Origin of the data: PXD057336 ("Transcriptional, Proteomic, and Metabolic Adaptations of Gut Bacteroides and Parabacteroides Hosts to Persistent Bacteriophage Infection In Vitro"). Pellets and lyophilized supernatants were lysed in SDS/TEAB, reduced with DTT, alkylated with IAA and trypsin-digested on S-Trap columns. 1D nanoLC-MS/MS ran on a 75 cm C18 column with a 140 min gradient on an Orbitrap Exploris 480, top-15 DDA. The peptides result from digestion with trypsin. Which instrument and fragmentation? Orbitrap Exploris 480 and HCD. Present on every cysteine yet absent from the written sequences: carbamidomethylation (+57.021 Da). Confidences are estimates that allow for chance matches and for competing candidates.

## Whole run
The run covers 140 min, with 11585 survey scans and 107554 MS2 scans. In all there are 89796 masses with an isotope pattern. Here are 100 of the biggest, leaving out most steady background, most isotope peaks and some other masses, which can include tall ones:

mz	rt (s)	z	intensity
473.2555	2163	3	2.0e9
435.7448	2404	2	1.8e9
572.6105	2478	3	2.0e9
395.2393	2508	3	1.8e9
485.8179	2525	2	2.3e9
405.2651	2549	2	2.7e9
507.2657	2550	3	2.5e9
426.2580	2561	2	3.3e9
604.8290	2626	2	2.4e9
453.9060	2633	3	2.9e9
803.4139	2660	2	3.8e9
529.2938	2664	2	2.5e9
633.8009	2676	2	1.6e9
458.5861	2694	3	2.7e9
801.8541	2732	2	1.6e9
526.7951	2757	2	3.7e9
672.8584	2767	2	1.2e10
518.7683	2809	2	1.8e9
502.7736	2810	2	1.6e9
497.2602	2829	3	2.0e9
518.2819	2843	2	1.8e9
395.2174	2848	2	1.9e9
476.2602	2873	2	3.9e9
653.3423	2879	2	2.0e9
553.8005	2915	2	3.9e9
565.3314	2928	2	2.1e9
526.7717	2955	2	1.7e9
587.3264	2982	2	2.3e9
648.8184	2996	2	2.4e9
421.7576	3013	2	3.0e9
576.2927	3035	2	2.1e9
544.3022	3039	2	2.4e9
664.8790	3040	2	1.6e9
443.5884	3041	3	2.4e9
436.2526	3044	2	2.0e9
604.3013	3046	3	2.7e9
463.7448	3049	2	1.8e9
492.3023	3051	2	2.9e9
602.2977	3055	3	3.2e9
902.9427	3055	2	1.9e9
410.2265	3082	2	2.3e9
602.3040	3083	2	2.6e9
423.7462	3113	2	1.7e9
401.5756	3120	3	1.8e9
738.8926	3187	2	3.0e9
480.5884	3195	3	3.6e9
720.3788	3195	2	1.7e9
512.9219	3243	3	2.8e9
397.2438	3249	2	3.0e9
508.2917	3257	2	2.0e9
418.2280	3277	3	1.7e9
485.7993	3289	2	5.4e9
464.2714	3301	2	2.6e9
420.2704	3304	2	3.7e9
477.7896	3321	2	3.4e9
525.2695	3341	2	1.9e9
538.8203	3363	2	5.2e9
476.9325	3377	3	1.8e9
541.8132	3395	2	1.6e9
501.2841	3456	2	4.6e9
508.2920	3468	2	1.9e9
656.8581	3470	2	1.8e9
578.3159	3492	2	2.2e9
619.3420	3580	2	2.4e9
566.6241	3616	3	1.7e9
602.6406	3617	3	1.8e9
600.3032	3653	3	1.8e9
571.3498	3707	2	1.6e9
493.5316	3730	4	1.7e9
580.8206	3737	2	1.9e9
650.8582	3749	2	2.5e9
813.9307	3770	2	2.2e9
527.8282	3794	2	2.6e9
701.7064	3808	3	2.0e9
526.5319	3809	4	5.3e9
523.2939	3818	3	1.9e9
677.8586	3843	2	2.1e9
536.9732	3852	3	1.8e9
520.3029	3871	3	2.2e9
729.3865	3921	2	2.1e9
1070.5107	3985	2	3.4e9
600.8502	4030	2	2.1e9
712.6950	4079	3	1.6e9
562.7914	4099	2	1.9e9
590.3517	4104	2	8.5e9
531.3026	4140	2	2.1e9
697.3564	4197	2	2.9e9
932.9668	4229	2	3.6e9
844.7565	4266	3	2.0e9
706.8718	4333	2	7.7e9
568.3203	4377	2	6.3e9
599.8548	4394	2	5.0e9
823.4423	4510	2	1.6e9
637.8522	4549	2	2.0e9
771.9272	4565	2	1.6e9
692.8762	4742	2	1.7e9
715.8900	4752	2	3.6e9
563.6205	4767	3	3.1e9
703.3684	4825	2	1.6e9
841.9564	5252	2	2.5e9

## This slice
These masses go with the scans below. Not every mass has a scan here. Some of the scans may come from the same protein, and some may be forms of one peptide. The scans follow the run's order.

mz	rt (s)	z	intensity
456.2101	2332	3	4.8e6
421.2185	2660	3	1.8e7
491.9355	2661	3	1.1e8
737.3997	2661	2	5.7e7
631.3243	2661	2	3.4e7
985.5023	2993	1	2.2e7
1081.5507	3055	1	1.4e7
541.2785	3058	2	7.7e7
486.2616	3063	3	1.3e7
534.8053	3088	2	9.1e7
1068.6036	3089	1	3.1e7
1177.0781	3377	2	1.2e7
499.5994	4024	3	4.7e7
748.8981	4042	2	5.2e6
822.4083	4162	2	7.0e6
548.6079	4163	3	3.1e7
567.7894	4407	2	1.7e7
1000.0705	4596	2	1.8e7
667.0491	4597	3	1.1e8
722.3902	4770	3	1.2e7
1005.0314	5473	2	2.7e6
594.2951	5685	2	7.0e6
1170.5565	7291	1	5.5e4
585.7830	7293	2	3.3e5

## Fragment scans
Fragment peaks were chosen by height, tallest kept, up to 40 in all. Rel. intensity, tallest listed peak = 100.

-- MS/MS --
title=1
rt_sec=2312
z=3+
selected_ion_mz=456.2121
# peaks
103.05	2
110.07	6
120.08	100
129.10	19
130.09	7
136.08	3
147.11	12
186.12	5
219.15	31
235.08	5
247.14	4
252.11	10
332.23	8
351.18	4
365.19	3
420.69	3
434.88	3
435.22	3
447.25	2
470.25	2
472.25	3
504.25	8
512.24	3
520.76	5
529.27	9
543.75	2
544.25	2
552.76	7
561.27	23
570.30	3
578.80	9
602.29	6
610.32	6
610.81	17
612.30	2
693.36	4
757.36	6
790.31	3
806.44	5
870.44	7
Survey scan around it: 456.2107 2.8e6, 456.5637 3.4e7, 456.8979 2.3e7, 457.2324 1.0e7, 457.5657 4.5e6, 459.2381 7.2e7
Putative IDs: no confident match

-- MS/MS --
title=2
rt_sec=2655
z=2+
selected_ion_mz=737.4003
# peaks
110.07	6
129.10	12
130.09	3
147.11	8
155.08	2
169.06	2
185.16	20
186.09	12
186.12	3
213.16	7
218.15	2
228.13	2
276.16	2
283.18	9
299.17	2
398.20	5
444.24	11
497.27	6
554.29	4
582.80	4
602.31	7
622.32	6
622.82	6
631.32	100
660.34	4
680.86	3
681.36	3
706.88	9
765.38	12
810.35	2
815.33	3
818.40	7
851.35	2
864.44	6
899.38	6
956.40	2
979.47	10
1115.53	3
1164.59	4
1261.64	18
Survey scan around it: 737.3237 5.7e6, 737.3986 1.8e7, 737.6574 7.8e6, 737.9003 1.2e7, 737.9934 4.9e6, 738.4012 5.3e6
Putative IDs:
  LVPGKDVYGTPAEK 99%
From: mannose-1-phosphate guanylyltransferase (DWX27_17820, A0A3E4L215, Bacteroides intestinalis)
Labelled peaks:
  147.11 y1
  276.16 y2
  444.24 y4
  602.31 y6
  765.38 y7
  864.44 y8
  979.47 y9
  554.29 y10^2
  1164.59 y11
  582.80 y11^2
  1261.64 y12
  631.32 y12^2
  680.86 y13^2
  213.16 b2
  129.10 y1-18
  130.09 y1-17
  622.32 y12-18^2
  185.16 a2
  155.08 int PG
  186.12 int GK
  283.18 int PGK
  398.20 int PGKD
  497.27 int PGKDV
  660.34 int PGKDVY
  622.82 y12-18^2 iso1
  681.36 y13^2 iso1

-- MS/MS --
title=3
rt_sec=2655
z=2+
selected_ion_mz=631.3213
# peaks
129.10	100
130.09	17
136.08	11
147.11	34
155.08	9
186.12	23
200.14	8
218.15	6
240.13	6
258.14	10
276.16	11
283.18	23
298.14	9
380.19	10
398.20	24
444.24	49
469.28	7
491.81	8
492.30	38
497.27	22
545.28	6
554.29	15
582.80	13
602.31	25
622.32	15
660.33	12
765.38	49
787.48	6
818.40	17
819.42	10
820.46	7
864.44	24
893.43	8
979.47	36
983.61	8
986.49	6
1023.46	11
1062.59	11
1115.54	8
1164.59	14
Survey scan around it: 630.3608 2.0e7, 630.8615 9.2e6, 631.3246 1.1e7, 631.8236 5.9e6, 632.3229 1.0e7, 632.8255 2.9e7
Against scan 2, the neutral mass is about 212.16 Da lighter. The two peak together, so the shorter may have broken off the longer in the ion source. Recurring here: that scan's y4, y6, y7, y8, y9, y10^2, y11 and y11^2.
Putative IDs:
  PGKDVYGTPAEK 99%
From: mannose-1-phosphate guanylyltransferase (DWX27_17820, A0A3E4L215, Bacteroides intestinalis)
Labelled peaks:
  147.11 y1
  276.16 y2
  444.24 y4
  602.31 y6
  765.38 y7
  864.44 y8
  979.47 y9
  554.29 y10^2
  1164.59 y11
  582.80 y11^2
  155.08 b2
  283.18 b3
  398.20 b4
  497.27 b5
  660.33 b6
  818.40 b8
  986.49 b10
  1115.54 b11
  129.10 y1-18
  130.09 y1-17
  258.14 y2-18
  380.19 b4-18
  469.28 a5
  622.32 parent-18^2
  186.12 int GK
  298.14 int PAE
  136.08 imm Y

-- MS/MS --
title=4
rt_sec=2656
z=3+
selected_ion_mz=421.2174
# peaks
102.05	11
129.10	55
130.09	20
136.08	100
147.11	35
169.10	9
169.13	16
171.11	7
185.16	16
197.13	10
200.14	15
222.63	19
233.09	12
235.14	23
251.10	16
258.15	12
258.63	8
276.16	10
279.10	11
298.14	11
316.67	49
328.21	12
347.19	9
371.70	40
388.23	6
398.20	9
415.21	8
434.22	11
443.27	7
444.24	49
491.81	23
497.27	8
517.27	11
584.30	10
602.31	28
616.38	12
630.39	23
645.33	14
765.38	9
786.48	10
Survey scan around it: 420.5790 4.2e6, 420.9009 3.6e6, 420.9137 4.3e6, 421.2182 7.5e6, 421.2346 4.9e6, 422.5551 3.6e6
Same neutral mass as scan 3, in a different charge state and at about the same time. The peaks in common include scan 3's b4, b5, y1, y2, y4, y6 and y7.
Putative IDs:
  PGKDVYGTPAEK 99%
From: mannose-1-phosphate guanylyltransferase (DWX27_17820, A0A3E4L215, Bacteroides intestinalis)
Labelled peaks:
  147.11 y1
  276.16 y2
  347.19 y3
  444.24 y4
  222.63 y4^2
  602.31 y6
  765.38 y7
  398.20 b4
  497.27 b5
  129.10 y1-18
  130.09 y1-17
  258.15 y2-18
  584.30 y6-18
  415.21 parent-18^3
  169.10 int PA
  298.14 int PAE
  102.05 imm E
  136.08 imm Y

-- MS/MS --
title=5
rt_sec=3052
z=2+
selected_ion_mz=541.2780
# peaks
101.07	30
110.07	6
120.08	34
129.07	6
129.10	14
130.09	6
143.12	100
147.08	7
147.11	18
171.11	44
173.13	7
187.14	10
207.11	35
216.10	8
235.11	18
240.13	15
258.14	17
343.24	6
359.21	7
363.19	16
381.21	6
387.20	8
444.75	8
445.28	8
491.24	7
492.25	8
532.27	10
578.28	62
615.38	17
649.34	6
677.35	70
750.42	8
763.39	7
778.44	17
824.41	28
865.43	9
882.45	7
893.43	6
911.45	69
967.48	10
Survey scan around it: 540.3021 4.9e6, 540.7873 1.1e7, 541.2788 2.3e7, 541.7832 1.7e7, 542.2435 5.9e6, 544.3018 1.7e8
Putative IDs:
  GLSFVSQSEK 99%
From: mannose-1-phosphate guanylyltransferase (DWX27_17820, A0A3E4L215, Bacteroides intestinalis)
Labelled peaks:
  147.11 y1
  363.19 y3
  491.24 y4
  578.28 y5
  677.35 y6
  824.41 y7
  911.45 y8
  171.11 b2
  258.14 b3
  129.10 y1-18
  130.09 y1-17
  893.43 y8-18
  240.13 b3-18
  387.20 b4-18
  143.12 a2
  532.27 parent-18^2
  207.11 int SF-28
  216.10 int SQ
  235.11 int SF
  101.07 imm Q
  120.08 imm F

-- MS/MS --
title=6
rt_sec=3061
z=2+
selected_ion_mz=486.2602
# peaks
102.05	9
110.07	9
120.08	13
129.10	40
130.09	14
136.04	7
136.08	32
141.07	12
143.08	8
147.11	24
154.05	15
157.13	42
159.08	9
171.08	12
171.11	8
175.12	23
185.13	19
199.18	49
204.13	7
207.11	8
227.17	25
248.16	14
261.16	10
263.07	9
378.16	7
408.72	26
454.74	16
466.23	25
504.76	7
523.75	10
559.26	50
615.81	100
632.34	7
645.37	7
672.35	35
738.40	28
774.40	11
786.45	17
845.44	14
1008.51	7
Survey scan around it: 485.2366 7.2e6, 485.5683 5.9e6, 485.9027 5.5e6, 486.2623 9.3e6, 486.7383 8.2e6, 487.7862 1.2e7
Putative IDs: none found

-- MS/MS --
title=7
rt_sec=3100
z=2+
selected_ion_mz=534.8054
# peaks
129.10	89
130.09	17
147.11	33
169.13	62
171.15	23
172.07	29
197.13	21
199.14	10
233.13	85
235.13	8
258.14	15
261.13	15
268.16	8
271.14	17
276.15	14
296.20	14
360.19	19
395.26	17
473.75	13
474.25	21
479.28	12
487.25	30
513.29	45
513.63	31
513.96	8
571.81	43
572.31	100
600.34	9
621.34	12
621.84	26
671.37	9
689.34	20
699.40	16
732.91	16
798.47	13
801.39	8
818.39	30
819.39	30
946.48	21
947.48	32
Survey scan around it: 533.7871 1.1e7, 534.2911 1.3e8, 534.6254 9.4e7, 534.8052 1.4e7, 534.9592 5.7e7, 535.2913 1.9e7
Putative IDs:
  GNVVVLPENK 95%
From: mannose-1-phosphate guanylyltransferase (DWX27_17820, A0A3E4L215, Bacteroides intestinalis)
Labelled peaks:
  147.11 y1
  487.25 y4
  600.34 y5
  699.40 y6
  798.47 y7
  172.07 b2
  271.14 b3
  129.10 y1-18
  130.09 y1-17
Likely co-fragmented peptide: M[+15.9949]IVVPVKEGENIEK [z=3] - b2 261.13, y2 276.15, b3 360.19, y6 689.34, y7 818.39, y8 946.48

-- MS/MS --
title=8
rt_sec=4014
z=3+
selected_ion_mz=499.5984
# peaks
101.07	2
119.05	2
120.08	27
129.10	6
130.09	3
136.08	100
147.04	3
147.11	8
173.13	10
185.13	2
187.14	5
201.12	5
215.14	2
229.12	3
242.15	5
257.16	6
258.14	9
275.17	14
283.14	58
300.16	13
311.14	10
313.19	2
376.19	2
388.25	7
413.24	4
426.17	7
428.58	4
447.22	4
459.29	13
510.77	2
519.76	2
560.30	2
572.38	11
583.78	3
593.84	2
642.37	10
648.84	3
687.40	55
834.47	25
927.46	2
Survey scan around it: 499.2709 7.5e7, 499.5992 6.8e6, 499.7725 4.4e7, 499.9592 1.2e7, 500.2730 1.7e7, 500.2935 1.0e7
Putative IDs:
  SLLQQTFDRFNK 90%
From: mannose-1-phosphate guanylyltransferase (DWX27_17820, A0A3E4L215, Bacteroides intestinalis)
Labelled peaks:
  147.11 y1
  927.46 y7
  648.84 y10^2
  201.12 b2
  129.10 y1-18
  130.09 y1-17
  519.76 y8-17^2
  583.78 y9-17^2
  173.13 a2
  101.07 imm Q
  120.08 imm F
Likely co-fragmented peptide: YFDIAIQK [z=2] - y2 275.17, b2 311.14, y3 388.25, b3 426.17, y4 459.29, y5 572.38, y6 687.40, y7 834.47

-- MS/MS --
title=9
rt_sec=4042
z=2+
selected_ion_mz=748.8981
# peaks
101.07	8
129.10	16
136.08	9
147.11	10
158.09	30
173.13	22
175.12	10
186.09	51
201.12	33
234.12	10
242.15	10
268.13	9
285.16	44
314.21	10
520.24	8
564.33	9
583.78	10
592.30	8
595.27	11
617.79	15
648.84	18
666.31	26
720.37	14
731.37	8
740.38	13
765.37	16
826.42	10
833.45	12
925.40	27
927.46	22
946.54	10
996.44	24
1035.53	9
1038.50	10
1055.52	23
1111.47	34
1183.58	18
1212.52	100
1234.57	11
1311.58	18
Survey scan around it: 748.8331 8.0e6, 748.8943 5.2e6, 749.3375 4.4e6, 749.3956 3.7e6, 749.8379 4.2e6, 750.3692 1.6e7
The same neutral mass as scan 8, in a different charge state and at about the same time. The peaks in common include that scan's b2, y1, y7 and y10^2.
Putative IDs:
  SLLQQTFDRFNK 99%
From: mannose-1-phosphate guanylyltransferase (DWX27_17820, A0A3E4L215, Bacteroides intestinalis)
Labelled peaks:
  147.11 y1
  564.33 y4
  826.42 y6
  927.46 y7
  1055.52 y8
  1183.58 y9
  592.30 y9^2
  648.84 y10^2
  201.12 b2
  314.21 b3
  129.10 y1-18
  1038.50 y8-17
  583.78 y9-17^2
  173.13 a2
  740.38 parent-17^2
  101.07 imm Q

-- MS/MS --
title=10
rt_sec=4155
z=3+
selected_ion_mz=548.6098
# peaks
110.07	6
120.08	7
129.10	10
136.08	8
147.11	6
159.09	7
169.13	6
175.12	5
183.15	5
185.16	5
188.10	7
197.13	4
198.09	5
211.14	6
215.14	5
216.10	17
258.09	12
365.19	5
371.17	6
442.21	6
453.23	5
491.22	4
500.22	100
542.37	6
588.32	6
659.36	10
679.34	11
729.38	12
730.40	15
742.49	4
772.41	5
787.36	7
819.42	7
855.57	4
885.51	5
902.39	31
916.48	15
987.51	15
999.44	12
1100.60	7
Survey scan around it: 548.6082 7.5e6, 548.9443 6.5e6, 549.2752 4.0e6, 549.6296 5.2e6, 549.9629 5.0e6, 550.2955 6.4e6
Putative IDs:
  NTAPCIAWAAYHIR 99%
From: mannose-1-phosphate guanylyltransferase (DWX27_17820, A0A3E4L215, Bacteroides intestinalis)
Labelled peaks:
  175.12 y1
  588.32 y4
  659.36 y5
  730.40 y6
  916.48 y7
  987.51 y8
  1100.60 y9
  679.34 y11^2
  453.23 y11^3
  216.10 b2
  198.09 b2-18
  188.10 a2
  371.17 int PCI
  442.21 int APCI
  110.07 imm H
  136.08 imm Y
  159.09 imm W

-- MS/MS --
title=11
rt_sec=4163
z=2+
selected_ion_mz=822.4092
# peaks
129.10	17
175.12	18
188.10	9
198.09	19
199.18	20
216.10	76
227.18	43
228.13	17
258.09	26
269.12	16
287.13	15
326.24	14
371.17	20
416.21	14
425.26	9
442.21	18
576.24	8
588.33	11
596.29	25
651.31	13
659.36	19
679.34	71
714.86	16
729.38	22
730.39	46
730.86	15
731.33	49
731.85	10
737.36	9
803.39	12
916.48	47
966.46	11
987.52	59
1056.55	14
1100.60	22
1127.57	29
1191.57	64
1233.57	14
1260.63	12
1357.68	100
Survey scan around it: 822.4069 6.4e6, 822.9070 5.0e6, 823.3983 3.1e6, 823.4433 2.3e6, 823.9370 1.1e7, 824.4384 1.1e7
Same neutral mass as scan 10, at another charge and at about the same time. The peaks in common include scan 10's b2, y1, y4, y5, y7, y8, y9 and y11^2.
Putative IDs:
  NTAPCIAWAAYHIR 99%
From: mannose-1-phosphate guanylyltransferase (DWX27_17820, A0A3E4L215, Bacteroides intestinalis)
Labelled peaks:
  175.12 y1
  425.26 y3
  588.33 y4
  659.36 y5
  916.48 y7
  987.52 y8
  1100.60 y9
  1260.63 y10
  1357.68 y11
  679.34 y11^2
  714.86 y12^2
  216.10 b2
  287.13 b3
  198.09 b2-18
  269.12 b3-18
  188.10 a2
  258.09 int PC
  371.17 int PCI
  442.21 int APCI
Likely co-fragmented peptide: LLVQPQYSPM[+15.9949]PVEK [z=2] - b2 227.18, b3 326.24, y7 803.39, y8 966.46, y10 1191.57

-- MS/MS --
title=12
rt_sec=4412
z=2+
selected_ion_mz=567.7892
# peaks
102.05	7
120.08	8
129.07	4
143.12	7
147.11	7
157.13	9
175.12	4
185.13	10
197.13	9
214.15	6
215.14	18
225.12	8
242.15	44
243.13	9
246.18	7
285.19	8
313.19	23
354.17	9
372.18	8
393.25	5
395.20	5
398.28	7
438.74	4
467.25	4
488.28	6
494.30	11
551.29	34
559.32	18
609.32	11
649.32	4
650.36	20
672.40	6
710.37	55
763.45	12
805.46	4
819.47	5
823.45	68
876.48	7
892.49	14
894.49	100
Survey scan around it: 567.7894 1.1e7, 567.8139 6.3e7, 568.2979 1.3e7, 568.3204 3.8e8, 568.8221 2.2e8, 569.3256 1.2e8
Putative IDs:
  EGEFLAAIER 90%
From: mannose-1-phosphate guanylyltransferase (DWX27_17820, A0A3E4L215, Bacteroides intestinalis)
Labelled peaks:
  175.12 y1
  488.28 y4
  559.32 y5
  672.40 y6
  819.47 y7
  102.05 a1
  120.08 imm F
Likely co-fragmented peptide: AGIALTDTFVK [z=2] - b2 129.07, y1 147.11, b3 242.15, y2 246.18, b4 313.19, y3 393.25, y4 494.30, y5 609.32, y6 710.37, y7 823.45, y8 894.49

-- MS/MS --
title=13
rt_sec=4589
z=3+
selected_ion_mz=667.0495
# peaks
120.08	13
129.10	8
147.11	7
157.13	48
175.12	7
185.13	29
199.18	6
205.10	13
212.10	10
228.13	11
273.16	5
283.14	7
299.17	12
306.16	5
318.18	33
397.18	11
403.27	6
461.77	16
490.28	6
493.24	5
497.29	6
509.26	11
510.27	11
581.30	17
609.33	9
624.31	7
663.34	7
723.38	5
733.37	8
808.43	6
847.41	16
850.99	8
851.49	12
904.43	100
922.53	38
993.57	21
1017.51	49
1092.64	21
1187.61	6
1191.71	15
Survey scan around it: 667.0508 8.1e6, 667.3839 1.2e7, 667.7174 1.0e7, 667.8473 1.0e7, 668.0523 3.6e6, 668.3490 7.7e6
Putative IDs:
  ALNPNANIVVAPSDHLILK 99%
From: mannose-1-phosphate guanylyltransferase (DWX27_17820, A0A3E4L215, Bacteroides intestinalis)
Labelled peaks:
  147.11 y1
  922.53 y8
  461.77 y8^2
  993.57 y9
  497.29 y9^2
  1092.64 y10
  1191.71 y11
  850.99 y16^2
  185.13 b2
  299.17 b3
  510.27 b5
  581.30 b6
  808.43 b8
  129.10 y1-18
  493.24 b5-17
  157.13 a2
  212.10 int NP
  228.13 int LN
  283.14 int PNA
  397.18 int NPNA
  609.33 int PNANIV
  663.34 int PSDHLI
  851.49 y16^2 iso1
Likely co-fragmented peptide: FGIIGNNEALMR [z=2] - y1 175.12, b2 205.10, y2 306.16, b3 318.18, y4 490.28, y6 733.37, y7 847.41, y8 904.43, y9 1017.51, y11 1187.61

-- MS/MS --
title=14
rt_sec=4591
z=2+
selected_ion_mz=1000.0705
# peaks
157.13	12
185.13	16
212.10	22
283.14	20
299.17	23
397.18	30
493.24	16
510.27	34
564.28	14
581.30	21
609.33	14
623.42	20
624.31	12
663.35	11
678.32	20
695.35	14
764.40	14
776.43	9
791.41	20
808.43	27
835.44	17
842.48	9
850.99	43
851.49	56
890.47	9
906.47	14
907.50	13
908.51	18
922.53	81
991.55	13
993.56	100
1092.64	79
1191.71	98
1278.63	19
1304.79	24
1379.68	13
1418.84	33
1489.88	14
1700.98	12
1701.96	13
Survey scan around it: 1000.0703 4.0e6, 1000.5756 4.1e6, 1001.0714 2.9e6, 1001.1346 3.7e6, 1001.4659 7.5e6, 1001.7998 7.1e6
Same neutral mass as scan 13, at another charge and at about the same time. The peaks in common include that scan's b3, b5, b6, b8, y8, y10, y11 and y16^2.
Putative IDs:
  ALNPNANIVVAPSDHLILK 99%
From: mannose-1-phosphate guanylyltransferase (DWX27_17820, A0A3E4L215, Bacteroides intestinalis)
Labelled peaks:
  623.42 y5
  922.53 y8
  1092.64 y10
  1191.71 y11
  1304.79 y12
  1418.84 y13
  1489.88 y14
  1700.98 y16
  850.99 y16^2
  185.13 b2
  299.17 b3
  510.27 b5
  581.30 b6
  695.35 b7
  808.43 b8
  907.50 b9
  842.48 y16-17^2
  493.24 b5-17
  564.28 b6-17
  678.32 b7-17
  791.41 b8-17
  890.47 b9-17
  157.13 a2
  991.55 parent-17^2
  212.10 int NP
  283.14 int PNA
  397.18 int NPNA
  609.33 int PNANIV
  663.35 int PSDHLI
  851.49 y16^2 iso1

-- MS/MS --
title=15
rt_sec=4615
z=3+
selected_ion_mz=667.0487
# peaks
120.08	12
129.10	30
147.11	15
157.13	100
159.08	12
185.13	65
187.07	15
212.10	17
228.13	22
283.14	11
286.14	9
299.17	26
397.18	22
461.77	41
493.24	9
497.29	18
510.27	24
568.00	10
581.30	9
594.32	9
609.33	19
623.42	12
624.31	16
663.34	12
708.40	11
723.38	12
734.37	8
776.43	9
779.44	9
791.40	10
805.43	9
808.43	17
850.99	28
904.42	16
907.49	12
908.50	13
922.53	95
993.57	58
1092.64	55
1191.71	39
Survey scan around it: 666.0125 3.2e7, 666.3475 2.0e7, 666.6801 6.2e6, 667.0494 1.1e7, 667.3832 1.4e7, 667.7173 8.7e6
Same neutral mass as scan 14, at another charge and at about the same time. Shared peaks include that scan's b6, b8, b9, y5, y8, y10, y11 and y16^2.
Putative IDs:
  ALNPNANIVVAPSDHLILK 99%
From: mannose-1-phosphate guanylyltransferase (DWX27_17820, A0A3E4L215, Bacteroides intestinalis)
Labelled peaks:
  147.11 y1
  623.42 y5
  922.53 y8
  461.77 y8^2
  993.57 y9
  497.29 y9^2
  1092.64 y10
  1191.71 y11
  850.99 y16^2
  185.13 b2
  299.17 b3
  510.27 b5
  581.30 b6
  808.43 b8
  907.49 b9
  129.10 y1-18
  493.24 b5-17
  791.40 b8-17
  157.13 a2
  212.10 int NP
  228.13 int LN
  283.14 int PNA
  397.18 int NPNA
  609.33 int PNANIV
  663.34 int PSDHLI
  908.50 b9 iso1

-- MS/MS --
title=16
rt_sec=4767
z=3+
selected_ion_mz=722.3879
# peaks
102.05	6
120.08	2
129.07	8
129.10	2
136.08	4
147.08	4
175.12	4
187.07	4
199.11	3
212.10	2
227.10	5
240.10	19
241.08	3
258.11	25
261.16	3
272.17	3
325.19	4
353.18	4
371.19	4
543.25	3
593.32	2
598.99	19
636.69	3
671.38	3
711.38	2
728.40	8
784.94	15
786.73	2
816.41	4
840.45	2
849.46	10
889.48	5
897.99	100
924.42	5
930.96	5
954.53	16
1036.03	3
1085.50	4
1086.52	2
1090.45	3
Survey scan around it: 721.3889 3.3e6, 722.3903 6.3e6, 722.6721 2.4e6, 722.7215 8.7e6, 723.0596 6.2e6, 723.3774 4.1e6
Putative IDs:
  EQLPELNSEQILLEPTRR 90%
From: mannose-1-phosphate guanylyltransferase (DWX27_17820, A0A3E4L215, Bacteroides intestinalis)
Labelled peaks:
  175.12 y1
  671.38 y11^2
  728.40 y12^2
  784.94 y13^2
  849.46 y14^2
  897.99 y15^2
  598.99 y15^3
  954.53 y16^2
  636.69 y16^3
  258.11 b2
  371.19 b3
  840.45 y14-18^2
  889.48 y15-17^2
  240.10 b2-18
  353.18 b3-18
  102.05 a1
  199.11 int PT
  227.10 int PE

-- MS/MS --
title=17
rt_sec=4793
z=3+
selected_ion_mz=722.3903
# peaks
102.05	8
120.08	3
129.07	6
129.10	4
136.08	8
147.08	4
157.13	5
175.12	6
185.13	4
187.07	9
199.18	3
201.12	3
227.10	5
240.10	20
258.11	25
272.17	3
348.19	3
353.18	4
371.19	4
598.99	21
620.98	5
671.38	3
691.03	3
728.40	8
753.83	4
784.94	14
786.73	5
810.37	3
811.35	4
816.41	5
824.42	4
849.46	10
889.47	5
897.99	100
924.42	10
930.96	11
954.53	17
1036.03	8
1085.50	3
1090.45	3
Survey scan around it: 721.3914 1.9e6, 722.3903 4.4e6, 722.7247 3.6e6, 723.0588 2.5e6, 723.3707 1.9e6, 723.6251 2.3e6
The same precursor as scan 16 and at about the same time. The peaks in common include scan 16's y1, y11^2, y12^2, y13^2, y14^2, y15^2, y15^3 and y16^2.
Putative IDs:
  EQLPELNSEQILLEPTRR 90%
From: mannose-1-phosphate guanylyltransferase (DWX27_17820, A0A3E4L215, Bacteroides intestinalis)
Labelled peaks:
  175.12 y1
  671.38 y11^2
  728.40 y12^2
  784.94 y13^2
  849.46 y14^2
  897.99 y15^2
  598.99 y15^3
  954.53 y16^2
  258.11 b2
  371.19 b3
  824.42 b7
  889.47 y15-17^2
  240.10 b2-18
  353.18 b3-18
  102.05 a1
  227.10 int PE

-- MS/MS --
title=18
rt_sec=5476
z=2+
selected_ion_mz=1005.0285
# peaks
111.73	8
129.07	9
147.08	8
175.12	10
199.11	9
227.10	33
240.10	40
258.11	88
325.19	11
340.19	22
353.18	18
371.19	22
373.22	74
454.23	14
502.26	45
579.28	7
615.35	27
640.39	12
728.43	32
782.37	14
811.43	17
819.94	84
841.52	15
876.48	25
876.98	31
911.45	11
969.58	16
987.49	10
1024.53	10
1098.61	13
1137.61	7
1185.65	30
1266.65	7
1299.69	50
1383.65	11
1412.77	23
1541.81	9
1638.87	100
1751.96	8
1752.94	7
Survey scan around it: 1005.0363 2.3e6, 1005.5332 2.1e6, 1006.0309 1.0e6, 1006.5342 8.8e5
Against scan 16, this peptide measures about 156.10 Da lighter. Shared peaks include scan 16's b2, b3 and y1. Moved by the same mass, divided by the ion's charge: scan 16's y15^2 to 819.94 (y14^2 here), y16^2 to 876.48 (y15^2 here).
Putative IDs:
  EQLPELNSEQILLEPTR 99%
From: mannose-1-phosphate guanylyltransferase (DWX27_17820, A0A3E4L215, Bacteroides intestinalis)
Labelled peaks:
  175.12 y1
  373.22 y3
  502.26 y4
  615.35 y5
  728.43 y6
  841.52 y7
  969.58 y8
  1098.61 y9
  1185.65 y10
  1299.69 y11
  1412.77 y12
  1541.81 y13
  1638.87 y14
  819.94 y14^2
  1751.96 y15
  876.48 y15^2
  258.11 b2
  371.19 b3
  911.45 b8
  811.43 y14-17^2
  240.10 b2-18
  353.18 b3-18
  579.28 b5-18
  199.11 int PT
  227.10 int PE
  340.19 int LPE
  454.23 int PELN
  876.98 y15^2 iso1

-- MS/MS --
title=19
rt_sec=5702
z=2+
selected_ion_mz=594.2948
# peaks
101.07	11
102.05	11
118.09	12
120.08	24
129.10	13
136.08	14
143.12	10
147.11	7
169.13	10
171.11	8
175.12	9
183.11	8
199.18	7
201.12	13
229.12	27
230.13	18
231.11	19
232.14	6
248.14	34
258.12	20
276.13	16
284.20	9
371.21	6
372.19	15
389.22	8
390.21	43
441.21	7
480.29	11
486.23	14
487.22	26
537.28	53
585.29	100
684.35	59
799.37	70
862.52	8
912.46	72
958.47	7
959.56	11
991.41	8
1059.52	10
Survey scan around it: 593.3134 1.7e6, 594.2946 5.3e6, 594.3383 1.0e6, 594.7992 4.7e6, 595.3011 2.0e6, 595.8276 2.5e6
Putative IDs:
  QFLDFFGTGR 99%
From: mannose-1-phosphate guanylyltransferase (DWX27_17820, A0A3E4L215, Bacteroides intestinalis)
Labelled peaks:
  175.12 y1
  232.14 y2
  390.21 y4
  537.28 y5
  684.35 y6
  799.37 y7
  912.46 y8
  1059.52 y9
  276.13 b2
  389.22 b3
  258.12 b2-18
  371.21 b3-18
  372.19 b3-17
  486.23 b4-18
  487.22 b4-17
  101.07 a1
  248.14 a2
  585.29 parent-18^2
  201.12 int LD-28
  229.12 int LD
  120.08 imm F

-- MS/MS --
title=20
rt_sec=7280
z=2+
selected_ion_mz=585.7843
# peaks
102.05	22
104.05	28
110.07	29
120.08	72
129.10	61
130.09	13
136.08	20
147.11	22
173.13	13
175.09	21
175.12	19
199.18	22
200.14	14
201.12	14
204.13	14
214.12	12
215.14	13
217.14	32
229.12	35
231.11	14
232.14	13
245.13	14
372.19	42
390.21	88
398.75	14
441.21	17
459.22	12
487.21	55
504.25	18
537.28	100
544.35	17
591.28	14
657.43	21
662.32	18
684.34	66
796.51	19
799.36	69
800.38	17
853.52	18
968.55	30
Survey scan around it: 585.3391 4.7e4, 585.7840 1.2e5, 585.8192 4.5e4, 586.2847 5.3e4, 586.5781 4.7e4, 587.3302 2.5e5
Against scan 19, the neutral mass is about 17.02 Da lighter. Recurring here: that scan's y1, y2, y4, y5, y6 and y7. Shifted by that mass: scan 19's b3 to 372.19.
Putative IDs:
  [-17.0265]-QFLDFFGTGR 99%
From: mannose-1-phosphate guanylyltransferase (DWX27_17820, A0A3E4L215, Bacteroides intestinalis)
Labelled peaks:
  175.12 y1
  232.14 y2
  390.21 y4
  537.28 y5
  684.34 y6
  799.36 y7
  372.19 b3
  487.21 b4
  231.11 a2
  459.22 a4
  201.12 int LD-28
  229.12 int LD
  120.08 imm F

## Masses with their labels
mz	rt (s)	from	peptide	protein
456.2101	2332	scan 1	unassigned	-
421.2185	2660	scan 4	PGKDVYGTPAEK	mannose-1-phosphate guanylyltransferase (A0A3E4L215)
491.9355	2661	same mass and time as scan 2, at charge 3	LVPGKDVYGTPAEK	mannose-1-phosphate guanylyltransferase (A0A3E4L215)
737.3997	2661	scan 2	LVPGKDVYGTPAEK	mannose-1-phosphate guanylyltransferase (A0A3E4L215)
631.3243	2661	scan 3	PGKDVYGTPAEK	mannose-1-phosphate guanylyltransferase (A0A3E4L215)
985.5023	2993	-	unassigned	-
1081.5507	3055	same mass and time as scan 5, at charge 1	GLSFVSQSEK	mannose-1-phosphate guanylyltransferase (A0A3E4L215)
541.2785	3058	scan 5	GLSFVSQSEK	mannose-1-phosphate guanylyltransferase (A0A3E4L215)
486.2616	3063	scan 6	unassigned	-
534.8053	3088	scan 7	GNVVVLPENK	mannose-1-phosphate guanylyltransferase (A0A3E4L215)
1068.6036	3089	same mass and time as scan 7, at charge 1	GNVVVLPENK	mannose-1-phosphate guanylyltransferase (A0A3E4L215)
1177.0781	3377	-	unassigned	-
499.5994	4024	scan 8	SLLQQTFDRFNK	mannose-1-phosphate guanylyltransferase (A0A3E4L215)
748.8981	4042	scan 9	SLLQQTFDRFNK	mannose-1-phosphate guanylyltransferase (A0A3E4L215)
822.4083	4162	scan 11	NTAPCIAWAAYHIR	mannose-1-phosphate guanylyltransferase (A0A3E4L215)
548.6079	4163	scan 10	NTAPCIAWAAYHIR	mannose-1-phosphate guanylyltransferase (A0A3E4L215)
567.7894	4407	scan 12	EGEFLAAIER	mannose-1-phosphate guanylyltransferase (A0A3E4L215)
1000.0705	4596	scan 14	ALNPNANIVVAPSDHLILK	mannose-1-phosphate guanylyltransferase (A0A3E4L215)
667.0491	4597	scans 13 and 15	ALNPNANIVVAPSDHLILK	mannose-1-phosphate guanylyltransferase (A0A3E4L215)
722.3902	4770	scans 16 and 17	EQLPELNSEQILLEPTRR	mannose-1-phosphate guanylyltransferase (A0A3E4L215)
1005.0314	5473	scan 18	EQLPELNSEQILLEPTR	mannose-1-phosphate guanylyltransferase (A0A3E4L215)
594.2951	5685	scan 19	QFLDFFGTGR	mannose-1-phosphate guanylyltransferase (A0A3E4L215)
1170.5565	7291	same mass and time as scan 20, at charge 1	[-17.0265]-QFLDFFGTGR	mannose-1-phosphate guanylyltransferase (A0A3E4L215)
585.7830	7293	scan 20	[-17.0265]-QFLDFFGTGR	mannose-1-phosphate guanylyltransferase (A0A3E4L215)

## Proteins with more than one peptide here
- Scans 2, 3, 4, 5, 7, 8, 9, 10, 11, 12, 13, 14, 15, 16, 17, 18, 19 and 20: 11 peptides of mannose-1-phosphate guanylyltransferase (DWX27_17820, A0A3E4L215, Bacteroides intestinalis). These scans cover residues 31-52, 73-143, 224-237 and 306-315 of its 361 residues.